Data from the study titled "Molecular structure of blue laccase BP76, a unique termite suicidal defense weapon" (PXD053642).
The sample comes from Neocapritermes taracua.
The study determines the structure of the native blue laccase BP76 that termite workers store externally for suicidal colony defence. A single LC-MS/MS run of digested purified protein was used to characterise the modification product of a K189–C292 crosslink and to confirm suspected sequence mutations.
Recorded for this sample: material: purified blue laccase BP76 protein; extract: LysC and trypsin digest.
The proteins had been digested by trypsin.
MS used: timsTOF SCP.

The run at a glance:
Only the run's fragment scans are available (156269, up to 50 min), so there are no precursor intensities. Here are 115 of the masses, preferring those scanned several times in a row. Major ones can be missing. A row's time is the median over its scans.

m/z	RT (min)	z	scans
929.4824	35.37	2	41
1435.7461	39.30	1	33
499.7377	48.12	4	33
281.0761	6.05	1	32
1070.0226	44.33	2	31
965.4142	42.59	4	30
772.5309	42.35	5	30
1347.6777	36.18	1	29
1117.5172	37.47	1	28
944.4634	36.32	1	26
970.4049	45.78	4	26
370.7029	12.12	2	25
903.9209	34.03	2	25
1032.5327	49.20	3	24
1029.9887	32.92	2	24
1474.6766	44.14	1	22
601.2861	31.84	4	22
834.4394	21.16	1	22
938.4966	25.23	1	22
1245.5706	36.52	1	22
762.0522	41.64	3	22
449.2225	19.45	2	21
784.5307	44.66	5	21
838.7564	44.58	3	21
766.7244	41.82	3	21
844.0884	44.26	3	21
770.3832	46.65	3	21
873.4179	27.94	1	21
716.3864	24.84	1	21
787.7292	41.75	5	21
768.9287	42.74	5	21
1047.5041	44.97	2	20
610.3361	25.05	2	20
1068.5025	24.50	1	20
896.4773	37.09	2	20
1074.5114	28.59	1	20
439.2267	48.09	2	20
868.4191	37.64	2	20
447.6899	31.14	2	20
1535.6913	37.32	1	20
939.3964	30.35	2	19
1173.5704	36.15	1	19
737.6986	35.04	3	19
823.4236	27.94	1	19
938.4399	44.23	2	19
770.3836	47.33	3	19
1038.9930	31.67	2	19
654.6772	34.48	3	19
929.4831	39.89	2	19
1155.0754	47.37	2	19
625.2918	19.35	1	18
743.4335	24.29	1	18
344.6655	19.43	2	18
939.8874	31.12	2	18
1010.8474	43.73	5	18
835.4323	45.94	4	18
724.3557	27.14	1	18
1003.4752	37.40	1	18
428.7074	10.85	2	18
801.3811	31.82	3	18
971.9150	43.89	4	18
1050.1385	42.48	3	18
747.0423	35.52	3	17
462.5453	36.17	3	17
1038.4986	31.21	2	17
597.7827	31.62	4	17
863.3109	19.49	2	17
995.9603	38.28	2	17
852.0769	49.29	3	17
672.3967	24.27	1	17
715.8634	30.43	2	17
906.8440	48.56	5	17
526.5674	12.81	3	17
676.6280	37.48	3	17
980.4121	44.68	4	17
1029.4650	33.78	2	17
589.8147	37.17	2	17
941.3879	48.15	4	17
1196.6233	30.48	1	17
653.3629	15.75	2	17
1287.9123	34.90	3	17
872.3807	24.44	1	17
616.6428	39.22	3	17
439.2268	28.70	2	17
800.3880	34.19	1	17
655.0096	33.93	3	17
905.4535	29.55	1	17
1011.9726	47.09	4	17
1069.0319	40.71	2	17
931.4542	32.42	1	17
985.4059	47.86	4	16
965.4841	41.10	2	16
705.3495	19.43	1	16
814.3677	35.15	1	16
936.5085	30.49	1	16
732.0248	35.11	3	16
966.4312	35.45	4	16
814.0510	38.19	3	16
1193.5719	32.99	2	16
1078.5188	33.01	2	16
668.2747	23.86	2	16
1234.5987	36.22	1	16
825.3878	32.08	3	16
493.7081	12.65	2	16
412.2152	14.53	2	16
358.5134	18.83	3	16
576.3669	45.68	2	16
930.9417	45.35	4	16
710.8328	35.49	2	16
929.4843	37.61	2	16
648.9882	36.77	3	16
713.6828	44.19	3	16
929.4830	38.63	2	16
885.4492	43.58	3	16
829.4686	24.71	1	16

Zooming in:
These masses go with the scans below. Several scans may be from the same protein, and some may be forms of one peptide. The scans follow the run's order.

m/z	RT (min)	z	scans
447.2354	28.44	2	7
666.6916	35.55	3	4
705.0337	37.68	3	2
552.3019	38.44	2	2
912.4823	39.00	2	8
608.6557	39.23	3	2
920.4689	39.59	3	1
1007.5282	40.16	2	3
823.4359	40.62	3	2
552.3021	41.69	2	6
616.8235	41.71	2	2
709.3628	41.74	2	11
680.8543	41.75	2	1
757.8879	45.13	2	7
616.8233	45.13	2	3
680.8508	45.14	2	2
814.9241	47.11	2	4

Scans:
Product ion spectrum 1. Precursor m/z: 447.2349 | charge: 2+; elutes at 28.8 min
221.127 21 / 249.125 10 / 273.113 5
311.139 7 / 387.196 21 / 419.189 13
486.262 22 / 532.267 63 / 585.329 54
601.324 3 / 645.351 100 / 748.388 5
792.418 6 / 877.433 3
Candidate: TFLLEDR
ID confidence: very high
Lower-ranked matches: nothing close
Source protein: Laccase BP76 (A0A0S3AND7, Neocapritermes taracua)
Fragment annotation: {"y3 +EDR": 419.189, "y4 +L": 532.267, "y5 +L": 645.351, "y6 +F": 792.418, "b2 +TF": 249.125, "y2-NH3": 273.113, "a2": 221.127}

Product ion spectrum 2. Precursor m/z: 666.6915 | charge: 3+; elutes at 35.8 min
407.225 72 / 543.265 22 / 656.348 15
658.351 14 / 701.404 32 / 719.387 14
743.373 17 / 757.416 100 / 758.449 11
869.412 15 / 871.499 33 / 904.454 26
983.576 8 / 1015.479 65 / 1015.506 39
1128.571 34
Candidate: RGPTMLSSGQLIGPPVPYK
ID confidence: high
Lower-ranked matches: nothing close
Source protein: Laccase BP76 (A0A0S3AND7, Neocapritermes taracua)
Fragment annotation: {"y3 +PYK": 407.225, "y7": 757.416, "y9 +LI": 983.576, "b5": 543.265, "b6 +L": 656.348, "b7 +S": 743.373, "b10 +SGQ": 1015.479, "b11 +L": 1128.571, "b9-H2O": 869.412}

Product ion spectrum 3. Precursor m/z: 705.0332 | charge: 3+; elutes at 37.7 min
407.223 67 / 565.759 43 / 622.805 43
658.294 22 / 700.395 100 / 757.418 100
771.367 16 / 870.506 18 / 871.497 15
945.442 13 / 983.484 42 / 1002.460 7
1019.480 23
Against scan 2, this peptide measures about 115.03 Da heavier. The peaks in common include scan 2's y3 and y7. Moved by the same mass: scan 2's b5 to 658.294 (b6 here), b6 to 771.367 (b7 here).
Candidate: DRGPTMLSSGQLIGPPVPYK
ID confidence: high
Lower-ranked matches: nothing close
Source protein: Laccase BP76 (A0A0S3AND7, Neocapritermes taracua)
Fragment annotation: {"y3 +PYK": 407.223, "y6 +PPV": 700.395, "y7 +G": 757.418, "y8 +I": 870.506, "b6": 658.294, "b7 +L": 771.367, "b9 +SS": 945.442, "b10 +G": 1002.460, "b11++ +Q": 565.759}

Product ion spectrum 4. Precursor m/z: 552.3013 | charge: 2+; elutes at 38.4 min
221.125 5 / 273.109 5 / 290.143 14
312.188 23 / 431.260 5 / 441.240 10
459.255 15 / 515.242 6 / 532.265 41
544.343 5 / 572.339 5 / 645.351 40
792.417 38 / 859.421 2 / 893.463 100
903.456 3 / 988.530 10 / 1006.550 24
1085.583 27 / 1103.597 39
Relative to scan 1, this peptide measures about 210.13 Da heavier. Shared peaks include scan 1's y4, y5 and y6. Shifted by that mass: that scan's b2 to 459.255 (b4 here).
Candidate: PITFLLEDR
ID confidence: very high
Lower-ranked matches: nothing close
Source protein: Laccase BP76 (A0A0S3AND7, Neocapritermes taracua)
Fragment annotation: {"y2 +DR": 290.143, "y4 +LE": 532.265, "y5 +L": 645.351, "y6 +F": 792.417, "y7 +T": 893.463, "y8 +I": 1006.550, "b3 +PIT": 312.188, "b4 +F": 459.255, "b5 +L": 572.339, "y4-NH3": 515.242, "y8-H2O": 988.530, "b4-H2O": 441.240, "a4": 431.260, "a5": 544.343, "parent": 1103.597}

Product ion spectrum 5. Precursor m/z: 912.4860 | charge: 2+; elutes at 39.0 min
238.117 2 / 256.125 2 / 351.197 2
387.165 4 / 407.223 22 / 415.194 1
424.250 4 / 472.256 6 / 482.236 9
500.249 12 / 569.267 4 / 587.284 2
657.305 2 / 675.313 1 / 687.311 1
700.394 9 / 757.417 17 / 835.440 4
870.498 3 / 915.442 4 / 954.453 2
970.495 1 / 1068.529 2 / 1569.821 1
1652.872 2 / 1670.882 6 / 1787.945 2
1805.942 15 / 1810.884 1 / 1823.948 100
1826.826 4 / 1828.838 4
Relative to scan 3, this peptide measures about 289.12 Da lighter. The peaks in common include scan 3's y3, y6, y7 and y8.
Candidate: GPTMLSS(-18.01)GQLIGPPVPYK
ID confidence: moderate
Lower-ranked matches: GPTMLS(-18.01)SGQLIGPPVPYK (very low)
Source protein: Laccase BP76 (A0A0S3AND7, Neocapritermes taracua)
Fragment annotation, taking the likeliest candidate: {"y3 +PYK": 407.223, "y6 +PPV": 700.394, "y7 +G": 757.417, "y8 +I": 870.498, "y16++": 835.440, "b3 +GPT": 256.125, "b4 +M": 387.165, "b5 +L": 500.249, "b6 +S": 587.284, "b10": 954.453, "y16-NH3": 1652.872, "b3-H2O": 238.117, "b5-H2O": 482.236, "b6-H2O": 569.267, "a5": 472.256, "parent": 1823.948, "int. GPPV": 351.197}

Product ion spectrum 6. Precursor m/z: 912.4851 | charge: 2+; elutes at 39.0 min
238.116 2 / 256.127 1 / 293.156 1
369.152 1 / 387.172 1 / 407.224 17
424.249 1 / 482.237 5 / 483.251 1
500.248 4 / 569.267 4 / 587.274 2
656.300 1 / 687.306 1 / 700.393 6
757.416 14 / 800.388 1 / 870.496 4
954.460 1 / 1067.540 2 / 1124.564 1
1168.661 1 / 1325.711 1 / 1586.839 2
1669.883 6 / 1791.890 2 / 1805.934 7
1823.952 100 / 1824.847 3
Candidate: no confident match

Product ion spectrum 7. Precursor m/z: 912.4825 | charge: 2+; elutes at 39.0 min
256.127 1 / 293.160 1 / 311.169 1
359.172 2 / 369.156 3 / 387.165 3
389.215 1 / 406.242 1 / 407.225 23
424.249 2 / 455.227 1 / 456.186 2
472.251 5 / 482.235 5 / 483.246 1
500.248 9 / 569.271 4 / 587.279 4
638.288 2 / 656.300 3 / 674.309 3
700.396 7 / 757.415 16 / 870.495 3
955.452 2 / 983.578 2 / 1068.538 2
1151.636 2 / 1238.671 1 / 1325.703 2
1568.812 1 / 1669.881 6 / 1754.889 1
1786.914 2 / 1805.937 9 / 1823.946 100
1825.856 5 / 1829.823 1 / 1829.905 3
Relative to scan 2, the neutral mass is about 174.10 Da lighter. Recurring here: scan 2's y3, y7 and y9.
Candidate: GPTMLSS(-18.01)GQLIGPPVPYK
ID confidence: moderate
Lower-ranked matches: GPTMLS(-18.01)SGQLIGPPVPYK (very low)
Source protein: Laccase BP76 (A0A0S3AND7, Neocapritermes taracua)
Fragment annotation, taking the likeliest candidate: {"y3 +PYK": 407.225, "y6 +PPV": 700.396, "y7 +G": 757.415, "y8 +I": 870.495, "y9 +L": 983.578, "y16": 1669.881, "b3 +GPT": 256.127, "b4 +M": 387.165, "b5 +L": 500.248, "b6 +S": 587.279, "b7 +S(-18.01)": 656.300, "y3-H2O": 389.215, "y11-NH3": 1151.636, "b4-H2O": 369.156, "b5-H2O": 482.235, "b6-H2O": 569.271, "b7-H2O": 638.288, "a4": 359.172, "a5": 472.251, "parent": 1823.946}

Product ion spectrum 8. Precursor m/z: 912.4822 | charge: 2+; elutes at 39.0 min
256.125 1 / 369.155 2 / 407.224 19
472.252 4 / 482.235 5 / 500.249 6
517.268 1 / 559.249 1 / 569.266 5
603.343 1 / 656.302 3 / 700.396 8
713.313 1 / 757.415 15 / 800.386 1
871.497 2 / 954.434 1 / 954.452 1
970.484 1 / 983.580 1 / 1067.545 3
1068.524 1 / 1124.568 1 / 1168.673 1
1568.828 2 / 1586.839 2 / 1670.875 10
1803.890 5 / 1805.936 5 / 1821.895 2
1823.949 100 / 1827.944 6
Candidate: GPTMLS(-18.01)SGQLIGPPVPYK
ID confidence: low
Lower-ranked matches: GPTMLSS(-18.01)GQLIGPPVPYK (low)
Source protein: Laccase BP76 (A0A0S3AND7, Neocapritermes taracua)
Fragment annotation, taking the likeliest candidate: {"y3 +PYK": 407.224, "y5 +PV": 603.343, "y6 +P": 700.396, "y7 +G": 757.415, "y9 +LI": 983.580, "y11 +GQ": 1168.673, "y15": 1568.828, "b3 +GPT": 256.125, "b5 +ML": 500.249, "b6 +S(-18.01)": 569.266, "b7 +S": 656.302, "b8 +G": 713.313, "b10 +QL": 954.452, "b11 +I": 1067.545, "b12 +G": 1124.568, "b4-H2O": 369.155, "b5-H2O": 482.235, "a5": 472.252, "parent": 1823.949}

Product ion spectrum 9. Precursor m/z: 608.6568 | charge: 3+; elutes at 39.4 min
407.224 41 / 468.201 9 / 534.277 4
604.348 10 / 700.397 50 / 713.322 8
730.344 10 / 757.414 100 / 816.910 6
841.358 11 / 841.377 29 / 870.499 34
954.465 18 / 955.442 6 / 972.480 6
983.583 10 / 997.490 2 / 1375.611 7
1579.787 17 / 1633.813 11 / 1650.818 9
Candidate: GPT(-18.01)MLSSGQLIGPPVPYK
ID confidence: very low
Lower-ranked matches: GPTMLS(-18.01)SGQLIGPPVPYK (very low); GPTMLSS(-18.01)GQLIGPPVPYK (very low)
Source protein: Laccase BP76 (A0A0S3AND7, Neocapritermes taracua), if the peptide is right
Fragment annotation, taking the likeliest candidate: {"y3 +PYK": 407.224, "y6 +PPV": 700.397, "y7 +G": 757.414, "y8 +I": 870.499, "y9 +L": 983.583, "b8": 713.322, "b9 +Q": 841.377, "b10 +L": 954.465}

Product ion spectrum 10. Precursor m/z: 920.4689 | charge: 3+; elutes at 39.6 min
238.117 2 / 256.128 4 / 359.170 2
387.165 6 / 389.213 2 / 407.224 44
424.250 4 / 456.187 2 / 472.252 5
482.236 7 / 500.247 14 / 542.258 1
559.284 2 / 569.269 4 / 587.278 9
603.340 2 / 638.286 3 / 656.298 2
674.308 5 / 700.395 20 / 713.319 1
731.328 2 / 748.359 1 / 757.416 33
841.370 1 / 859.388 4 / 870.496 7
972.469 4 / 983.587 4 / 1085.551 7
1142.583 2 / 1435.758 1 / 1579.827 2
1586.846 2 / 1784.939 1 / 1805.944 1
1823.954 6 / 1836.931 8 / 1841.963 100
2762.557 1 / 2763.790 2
Candidate: GPTMLSSGQLIGPPVPYKEVWVESGK isolated at M+3
ID confidence: moderate
Lower-ranked matches: PGTMLSSGQLIGPPVPYKEVWVESGK isolated at M+3 (very low)
Source protein: Laccase BP76 (A0A0S3AND7, Neocapritermes taracua), if the peptide is right
Fragment annotation, taking the likeliest candidate: {"y16": 1784.939, "b3 +GPT": 256.128, "b4 +M": 387.165, "b5 +L": 500.247, "b6 +S": 587.278, "b7 +S": 674.308, "b8 +G": 731.328, "b9 +Q": 859.388, "b10 +L": 972.469, "b11 +I": 1085.551, "b12 +G": 1142.583, "b15 +PPV": 1435.758, "b18 +PYK": 1823.954, "b3-H2O": 238.117, "b5-H2O": 482.236, "b6-H2O": 569.269, "b7-H2O": 656.298, "b8-H2O": 713.319, "b9-H2O": 841.370, "b18-H2O": 1805.944, "a4": 359.170, "a5": 472.252, "a6": 559.284, "int. PYK": 389.213}

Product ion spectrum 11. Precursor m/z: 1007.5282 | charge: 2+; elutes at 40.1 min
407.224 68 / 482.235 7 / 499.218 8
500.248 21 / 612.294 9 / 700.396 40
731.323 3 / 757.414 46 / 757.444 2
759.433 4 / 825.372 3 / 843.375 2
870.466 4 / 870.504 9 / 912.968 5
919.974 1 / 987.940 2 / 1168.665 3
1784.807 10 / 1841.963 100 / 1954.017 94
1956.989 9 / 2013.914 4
Relative to scan 3, this peptide measures about 99.04 Da lighter. Recurring here: scan 3's y3, y6, y7 and y8.
Candidate: RGPTM(+15.99)LSSGQLIGPPVPYK
ID confidence: moderate
Lower-ranked matches: nothing close
Source protein: Laccase BP76 (A0A0S3AND7, Neocapritermes taracua), if the peptide is right
Fragment annotation: {"y3 +PYK": 407.224, "y6 +PPV": 700.396, "y7 +G": 757.414, "y8 +I": 870.504, "y11 +GQL": 1168.665}

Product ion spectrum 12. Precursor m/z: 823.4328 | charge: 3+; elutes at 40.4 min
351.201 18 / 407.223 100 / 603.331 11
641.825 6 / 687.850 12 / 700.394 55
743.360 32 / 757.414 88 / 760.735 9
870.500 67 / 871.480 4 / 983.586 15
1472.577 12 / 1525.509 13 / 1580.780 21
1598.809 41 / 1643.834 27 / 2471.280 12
Compared with scan 3, the neutral mass is about 355.20 Da heavier. Shared peaks include scan 3's y3, y6, y7 and y8. Moved by the same mass, divided by the ion's charge: that scan's b11++ to 743.360 (b14++ here).
Candidate: LLEDRGPTMLSSGQLIGPPVPYK
ID confidence: low
Lower-ranked matches: nothing close
Source protein: Laccase BP76 (A0A0S3AND7, Neocapritermes taracua), if the peptide is right
Fragment annotation: {"y3 +PYK": 407.223, "y6 +PPV": 700.394, "y7 +G": 757.414, "y8 +I": 870.500, "y9 +L": 983.586, "b14++": 743.360, "b15 +L": 1598.809, "b12-H2O++": 641.825, "b15-H2O": 1580.780, "int. GPPV": 351.201}

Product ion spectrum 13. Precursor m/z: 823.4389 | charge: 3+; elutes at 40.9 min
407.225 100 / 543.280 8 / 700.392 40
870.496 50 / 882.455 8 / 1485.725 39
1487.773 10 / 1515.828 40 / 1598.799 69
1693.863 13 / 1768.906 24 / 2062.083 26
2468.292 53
Compared with scan 3, the neutral mass is about 355.22 Da heavier. Recurring here: scan 3's y3, y6 and y8.
Candidate: LLEDRGPTMLSSGQLIGPPVPYK
ID confidence: low
Lower-ranked matches: nothing close
Source protein: Laccase BP76 (A0A0S3AND7, Neocapritermes taracua), if the peptide is right
Fragment annotation: {"y3 +PYK": 407.225, "y6 +PPV": 700.392, "y8 +IG": 870.496, "b8": 882.455, "b14": 1485.725, "b15 +L": 1598.799, "b17 +IG": 1768.906, "b20 +PPV": 2062.083, "b16-H2O": 1693.863, "parent": 2468.292}

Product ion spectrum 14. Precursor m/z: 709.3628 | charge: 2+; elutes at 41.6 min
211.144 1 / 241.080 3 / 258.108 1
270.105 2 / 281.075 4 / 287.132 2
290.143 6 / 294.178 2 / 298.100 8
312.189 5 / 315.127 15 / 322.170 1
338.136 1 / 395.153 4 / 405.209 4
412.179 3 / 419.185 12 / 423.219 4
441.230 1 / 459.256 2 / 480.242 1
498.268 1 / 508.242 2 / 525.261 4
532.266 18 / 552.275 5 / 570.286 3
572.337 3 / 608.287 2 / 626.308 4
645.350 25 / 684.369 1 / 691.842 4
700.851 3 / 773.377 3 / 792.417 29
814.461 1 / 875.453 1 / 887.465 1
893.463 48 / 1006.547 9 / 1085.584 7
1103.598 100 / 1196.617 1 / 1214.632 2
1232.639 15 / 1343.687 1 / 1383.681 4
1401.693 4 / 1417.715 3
Relative to scan 4, this peptide measures about 314.12 Da heavier. Recurring here: scan 4's y2, y4, y5, y6, y7 and y8. Moved by the same mass: scan 4's b3 to 626.308 (b6 here), b4 to 773.377 (b7 here).
Candidate: GQEPITFLLEDR
ID confidence: very high
Lower-ranked matches: nothing close
Source protein: Laccase BP76 (A0A0S3AND7, Neocapritermes taracua)
Fragment annotation: {"y2 +DR": 290.143, "y3 +E": 419.185, "y4 +L": 532.266, "y5 +L": 645.350, "y6 +F": 792.417, "y7 +T": 893.463, "y8 +I": 1006.547, "y9 +P": 1103.598, "y10 +E": 1232.639, "b3 +GQE": 315.127, "b4 +P": 412.179, "b5 +I": 525.261, "b6 +T": 626.308, "b7 +F": 773.377, "y7-H2O": 875.453, "y9-H2O": 1085.584, "y10-H2O": 1214.632, "b3-NH3": 298.100, "b4-NH3": 395.153, "a3": 287.132, "parent-NH3++": 700.851, "parent": 1417.715, "int. PI": 211.144, "int. QE": 258.108, "int. PIT-H2O": 294.178, "int. PIT": 312.189, "int. EPIT": 441.230, "int. PITF": 459.256, "int. PITFL": 572.337}

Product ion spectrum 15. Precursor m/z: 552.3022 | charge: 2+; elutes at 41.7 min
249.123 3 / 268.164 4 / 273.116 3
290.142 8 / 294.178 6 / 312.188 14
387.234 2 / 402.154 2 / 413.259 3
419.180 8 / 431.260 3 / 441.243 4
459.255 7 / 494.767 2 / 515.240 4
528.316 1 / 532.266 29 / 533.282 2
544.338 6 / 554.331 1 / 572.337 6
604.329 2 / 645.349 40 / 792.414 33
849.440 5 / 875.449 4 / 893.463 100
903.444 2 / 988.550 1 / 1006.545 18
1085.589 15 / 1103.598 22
The same precursor as scan 4, but 3 min later. Shared peaks include scan 4's b4, b5, y2, y4, y5, y6, y7 and y8.
Candidate: PITFLLEDR
ID confidence: very high
Lower-ranked matches: nothing close
Source protein: Laccase BP76 (A0A0S3AND7, Neocapritermes taracua)
Fragment annotation: {"y2 +DR": 290.142, "y3 +E": 419.180, "y4 +L": 532.266, "y5 +L": 645.349, "y6 +F": 792.414, "y7 +T": 893.463, "y8 +I": 1006.545, "b3 +PIT": 312.188, "b4 +F": 459.255, "b5 +L": 572.337, "y2-NH3": 273.116, "y3-NH3": 402.154, "y4-NH3": 515.240, "y7-H2O": 875.449, "y8-H2O++": 494.767, "b3-H2O": 294.178, "b4-H2O": 441.243, "b5-H2O": 554.331, "a4": 431.260, "parent": 1103.598, "int. TF": 249.123}

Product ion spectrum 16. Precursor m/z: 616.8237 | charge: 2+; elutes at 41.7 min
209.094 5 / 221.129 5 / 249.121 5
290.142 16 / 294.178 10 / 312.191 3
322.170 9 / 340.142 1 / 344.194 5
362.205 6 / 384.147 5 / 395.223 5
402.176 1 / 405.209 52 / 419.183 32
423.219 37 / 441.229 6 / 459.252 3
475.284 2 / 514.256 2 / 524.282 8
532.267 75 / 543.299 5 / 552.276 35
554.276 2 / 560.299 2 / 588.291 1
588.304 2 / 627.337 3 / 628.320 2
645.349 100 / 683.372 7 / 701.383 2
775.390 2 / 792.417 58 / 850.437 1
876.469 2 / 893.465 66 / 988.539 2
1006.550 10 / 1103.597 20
Compared with scan 15, this peptide measures about 129.04 Da heavier. Recurring here: that scan's y2, y3, y4, y5, y6, y7 and y8. Moved by the same mass: that scan's b3 to 441.229 (b4 here), b4 to 588.291 (b5 here), b5 to 701.383 (b6 here).
Candidate: EPITFLLEDR
ID confidence: very high
Lower-ranked matches: nothing close
Source protein: Laccase BP76 (A0A0S3AND7, Neocapritermes taracua)
Fragment annotation: {"y2 +DR": 290.142, "y3 +E": 419.183, "y4 +L": 532.267, "y5 +L": 645.349, "y6 +F": 792.417, "y7 +T": 893.465, "y8 +I": 1006.550, "y9 +P": 1103.597, "b4": 441.229, "b5 +F": 588.291, "b6 +L": 701.383, "y4-H2O": 514.256, "y5-H2O": 627.337, "y5-NH3": 628.320, "y6-NH3": 775.390, "y8-H2O": 988.539, "y9-H2O++": 543.299, "b3-H2O": 322.170, "b4-H2O": 423.219, "b6-H2O": 683.372, "a3": 312.191, "a5": 560.299, "int. TF": 249.121, "int. ITF-H2O": 344.194, "int. ITF": 362.205, "int. PITF": 459.252, "int. ITFL": 475.284}

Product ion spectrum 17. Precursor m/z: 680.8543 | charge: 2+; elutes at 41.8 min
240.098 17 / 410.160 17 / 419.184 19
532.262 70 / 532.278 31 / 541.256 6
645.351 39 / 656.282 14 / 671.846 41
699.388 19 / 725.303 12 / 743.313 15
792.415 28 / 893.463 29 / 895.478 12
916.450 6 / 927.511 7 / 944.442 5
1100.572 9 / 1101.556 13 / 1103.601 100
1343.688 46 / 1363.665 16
Compared with scan 14, this peptide measures about 57.02 Da lighter. Shared peaks include that scan's y3, y4, y5, y6, y7 and y9.
Candidate: QEPITFLLEDR
ID confidence: very high
Lower-ranked matches: nothing close
Source protein: Laccase BP76 (A0A0S3AND7, Neocapritermes taracua)
Fragment annotation: {"y3 +EDR": 419.184, "y4 +L": 532.262, "y5 +L": 645.351, "y6 +F": 792.415, "y7 +T": 893.463, "y9 +PI": 1103.601, "b2-H2O": 240.098, "parent-H2O++": 671.846}

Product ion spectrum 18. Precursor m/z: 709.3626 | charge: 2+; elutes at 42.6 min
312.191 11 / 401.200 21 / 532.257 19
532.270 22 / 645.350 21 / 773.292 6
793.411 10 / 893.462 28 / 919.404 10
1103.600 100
The same precursor as scan 14. The peaks in common include scan 14's y4, y5, y7 and y9.
Candidate: GQEPITFLLEDR
ID confidence: high
Lower-ranked matches: nothing close
Source protein: Laccase BP76 (A0A0S3AND7, Neocapritermes taracua)
Fragment annotation: {"y4": 532.270, "y5 +L": 645.350, "y7 +TF": 893.462, "y9 +PI": 1103.600, "int. PIT": 312.191}

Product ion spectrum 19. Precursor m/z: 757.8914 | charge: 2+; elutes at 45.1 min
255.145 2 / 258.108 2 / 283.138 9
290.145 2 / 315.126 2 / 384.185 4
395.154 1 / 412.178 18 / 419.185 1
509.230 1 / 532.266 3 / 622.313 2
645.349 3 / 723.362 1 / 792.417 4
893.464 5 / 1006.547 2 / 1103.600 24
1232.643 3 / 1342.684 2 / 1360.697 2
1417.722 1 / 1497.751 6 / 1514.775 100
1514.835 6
Against scan 14, the neutral mass is about 97.06 Da heavier. The peaks in common include scan 14's y3, y4, y5, y6, y7, y8, y9 and y10. Shifted by that mass: scan 14's b3 to 412.178 (b4 here), b4 to 509.230 (b5 here), b5 to 622.313 (b6 here), b6 to 723.362 (b7 here).
Candidate: PGQEPITFLLEDR
ID confidence: very high
Lower-ranked matches: nothing close
Source protein: Laccase BP76 (A0A0S3AND7, Neocapritermes taracua)
Fragment annotation: {"y2 +DR": 290.145, "y3 +E": 419.185, "y4 +L": 532.266, "y5 +L": 645.349, "y6 +F": 792.417, "y7 +T": 893.464, "y8 +I": 1006.547, "y9 +P": 1103.600, "y10 +E": 1232.643, "y11 +Q": 1360.697, "y12 +G": 1417.722, "b3 +PGQ": 283.138, "b4 +E": 412.178, "b5 +P": 509.230, "b6 +I": 622.313, "b7 +T": 723.362, "y11-H2O": 1342.684, "b4-NH3": 395.154, "a3": 255.145, "a4": 384.185, "parent": 1514.775, "int. QE": 258.108, "int. GQE": 315.126}

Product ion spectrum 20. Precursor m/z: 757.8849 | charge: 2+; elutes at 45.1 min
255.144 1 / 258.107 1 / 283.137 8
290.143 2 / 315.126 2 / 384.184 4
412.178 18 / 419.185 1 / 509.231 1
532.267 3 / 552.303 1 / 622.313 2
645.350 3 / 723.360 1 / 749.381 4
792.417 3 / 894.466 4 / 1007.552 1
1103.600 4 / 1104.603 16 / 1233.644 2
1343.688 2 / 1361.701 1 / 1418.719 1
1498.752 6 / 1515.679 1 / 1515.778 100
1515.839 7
Same precursor as scan 19 and at about the same time. The peaks in common include scan 19's b6, b7, y2, y3, y4, y5, y6 and y9.
Candidate: PGQEPITFLLEDR
ID confidence: very high
Lower-ranked matches: nothing close
Source protein: Laccase BP76 (A0A0S3AND7, Neocapritermes taracua)
Fragment annotation: {"y2 +DR": 290.143, "y3 +E": 419.185, "y4 +L": 532.267, "y5 +L": 645.350, "y6 +F": 792.417, "y9 +PIT": 1103.600, "y9++": 552.303, "b3 +PGQ": 283.137, "b4 +E": 412.178, "b5 +P": 509.231, "b6 +I": 622.313, "b7 +T": 723.360, "a3": 255.144, "a4": 384.184, "parent-NH3++": 749.381, "int. GQE": 315.126}

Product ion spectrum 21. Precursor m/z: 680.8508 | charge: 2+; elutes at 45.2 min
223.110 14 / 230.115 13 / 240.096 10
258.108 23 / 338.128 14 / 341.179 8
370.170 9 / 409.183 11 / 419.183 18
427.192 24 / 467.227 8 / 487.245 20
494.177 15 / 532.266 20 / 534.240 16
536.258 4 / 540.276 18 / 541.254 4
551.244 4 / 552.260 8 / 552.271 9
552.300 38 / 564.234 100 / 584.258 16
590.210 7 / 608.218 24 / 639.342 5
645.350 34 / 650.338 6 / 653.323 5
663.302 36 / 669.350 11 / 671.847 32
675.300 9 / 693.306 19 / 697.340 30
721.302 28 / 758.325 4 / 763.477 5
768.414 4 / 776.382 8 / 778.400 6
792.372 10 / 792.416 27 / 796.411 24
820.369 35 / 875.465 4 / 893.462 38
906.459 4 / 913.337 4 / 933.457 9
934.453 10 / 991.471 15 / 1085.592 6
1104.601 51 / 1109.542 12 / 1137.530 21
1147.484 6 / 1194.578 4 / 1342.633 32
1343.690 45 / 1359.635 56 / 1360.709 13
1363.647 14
The same precursor as scan 17, but 3 min later. Recurring here: that scan's y3, y4, y5, y6 and y7.
Candidate: QEPITFLLEDR
ID confidence: very high
Lower-ranked matches: nothing close
Source protein: Laccase BP76 (A0A0S3AND7, Neocapritermes taracua)
Fragment annotation: {"y3 +EDR": 419.183, "y4 +L": 532.266, "y5 +L": 645.350, "y6 +F": 792.416, "y7 +T": 893.462, "y9++ +PI": 552.300, "b2 +QE": 258.108, "y9-H2O": 1085.592, "b2-H2O": 240.096, "b3-NH3": 338.128, "b5-NH3": 552.260, "parent-H2O++": 671.847}

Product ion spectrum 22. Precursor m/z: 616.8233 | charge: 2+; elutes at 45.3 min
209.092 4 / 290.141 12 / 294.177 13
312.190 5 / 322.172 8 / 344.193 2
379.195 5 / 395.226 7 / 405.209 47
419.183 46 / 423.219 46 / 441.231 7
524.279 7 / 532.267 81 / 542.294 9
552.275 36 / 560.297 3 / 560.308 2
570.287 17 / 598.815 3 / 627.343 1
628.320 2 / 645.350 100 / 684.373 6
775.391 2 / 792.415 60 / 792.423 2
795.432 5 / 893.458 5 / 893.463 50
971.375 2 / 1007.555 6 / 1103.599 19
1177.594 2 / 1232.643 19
The same precursor as scan 16, but 4 min later. The peaks in common include that scan's b4, y2, y3, y4, y5, y6, y7 and y9.
Candidate: EPITFLLEDR
ID confidence: very high
Lower-ranked matches: nothing close
Source protein: Laccase BP76 (A0A0S3AND7, Neocapritermes taracua)
Fragment annotation: {"y2 +DR": 290.141, "y3 +E": 419.183, "y4 +L": 532.267, "y5 +L": 645.350, "y6 +F": 792.423, "y7 +T": 893.463, "y9 +PI": 1103.599, "b4": 441.231, "y5-H2O": 627.343, "y5-NH3": 628.320, "y6-NH3": 775.391, "b2-H2O": 209.092, "b3-H2O": 322.172, "b4-H2O": 423.219, "b5-H2O": 570.287, "a3": 312.190, "parent": 1232.643}

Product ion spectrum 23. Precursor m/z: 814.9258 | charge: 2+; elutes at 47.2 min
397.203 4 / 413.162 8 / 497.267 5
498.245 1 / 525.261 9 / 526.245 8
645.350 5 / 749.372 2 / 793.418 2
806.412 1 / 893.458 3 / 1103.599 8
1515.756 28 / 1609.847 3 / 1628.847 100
Compared with scan 19, this peptide measures about 114.07 Da heavier. The peaks in common include scan 19's y5, y7 and y9. Shifted by that mass: scan 19's b3 to 397.203 (b4 here), b4 to 526.245 (b5 here).
Candidate: LPGQ(+0.98)EPITFLLEDR
ID confidence: high
Lower-ranked matches: nothing close
Source protein: Laccase BP76 (A0A0S3AND7, Neocapritermes taracua)
Fragment annotation: {"y5": 645.350, "y7 +TF": 893.458, "y9 +PI": 1103.599, "y13": 1515.756, "b4": 397.203, "b5 +E": 526.245, "y13-H2O++": 749.372, "parent-NH3++": 806.412, "int. PGQ(+0.98)E": 413.162}

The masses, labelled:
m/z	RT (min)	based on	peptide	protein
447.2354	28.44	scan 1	TFLLEDR	Laccase BP76 (A0A0S3AND7)
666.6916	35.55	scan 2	RGPTMLSSGQLIGPPVPYK	Laccase BP76 (A0A0S3AND7)
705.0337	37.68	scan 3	DRGPTMLSSGQLIGPPVPYK	Laccase BP76 (A0A0S3AND7)
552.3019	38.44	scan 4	PITFLLEDR	Laccase BP76 (A0A0S3AND7)
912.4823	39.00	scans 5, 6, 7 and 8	GPTMLSS(-18.01)GQLIGPPVPYK (site uncertain)	Laccase BP76 (A0A0S3AND7)
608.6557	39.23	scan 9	GPT(-18.01)MLSSGQLIGPPVPYK (only a guess)	Laccase BP76 (A0A0S3AND7), if the peptide is right
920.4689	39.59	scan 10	GPTMLSSGQLIGPPVPYKEVWVESGK isolated at M+3 (uncertain)	Laccase BP76 (A0A0S3AND7), if the peptide is right
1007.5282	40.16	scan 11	RGPTM(+15.99)LSSGQLIGPPVPYK (uncertain)	Laccase BP76 (A0A0S3AND7), if the peptide is right
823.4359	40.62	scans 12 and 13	LLEDRGPTMLSSGQLIGPPVPYK (uncertain)	Laccase BP76 (A0A0S3AND7), if the peptide is right
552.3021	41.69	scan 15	PITFLLEDR	Laccase BP76 (A0A0S3AND7)
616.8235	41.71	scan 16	EPITFLLEDR	Laccase BP76 (A0A0S3AND7)
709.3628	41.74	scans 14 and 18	GQEPITFLLEDR	Laccase BP76 (A0A0S3AND7)
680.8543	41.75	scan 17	QEPITFLLEDR	Laccase BP76 (A0A0S3AND7)
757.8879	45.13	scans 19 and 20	PGQEPITFLLEDR	Laccase BP76 (A0A0S3AND7)
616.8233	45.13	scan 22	EPITFLLEDR	Laccase BP76 (A0A0S3AND7)
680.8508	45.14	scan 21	QEPITFLLEDR	Laccase BP76 (A0A0S3AND7)
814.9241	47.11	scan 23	LPGQ(+0.98)EPITFLLEDR	Laccase BP76 (A0A0S3AND7)

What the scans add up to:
- Scans 1, 2, 3, 4, 5, 7, 8, 14, 15, 16, 17, 18, 19, 20, 21, 22 and 23: 10 peptides of Laccase BP76 (A0A0S3AND7, Neocapritermes taracua). These scans cover residues 242-273 of its 657 residues. Scans 9, 10, 11, 12 and 13 may belong here too.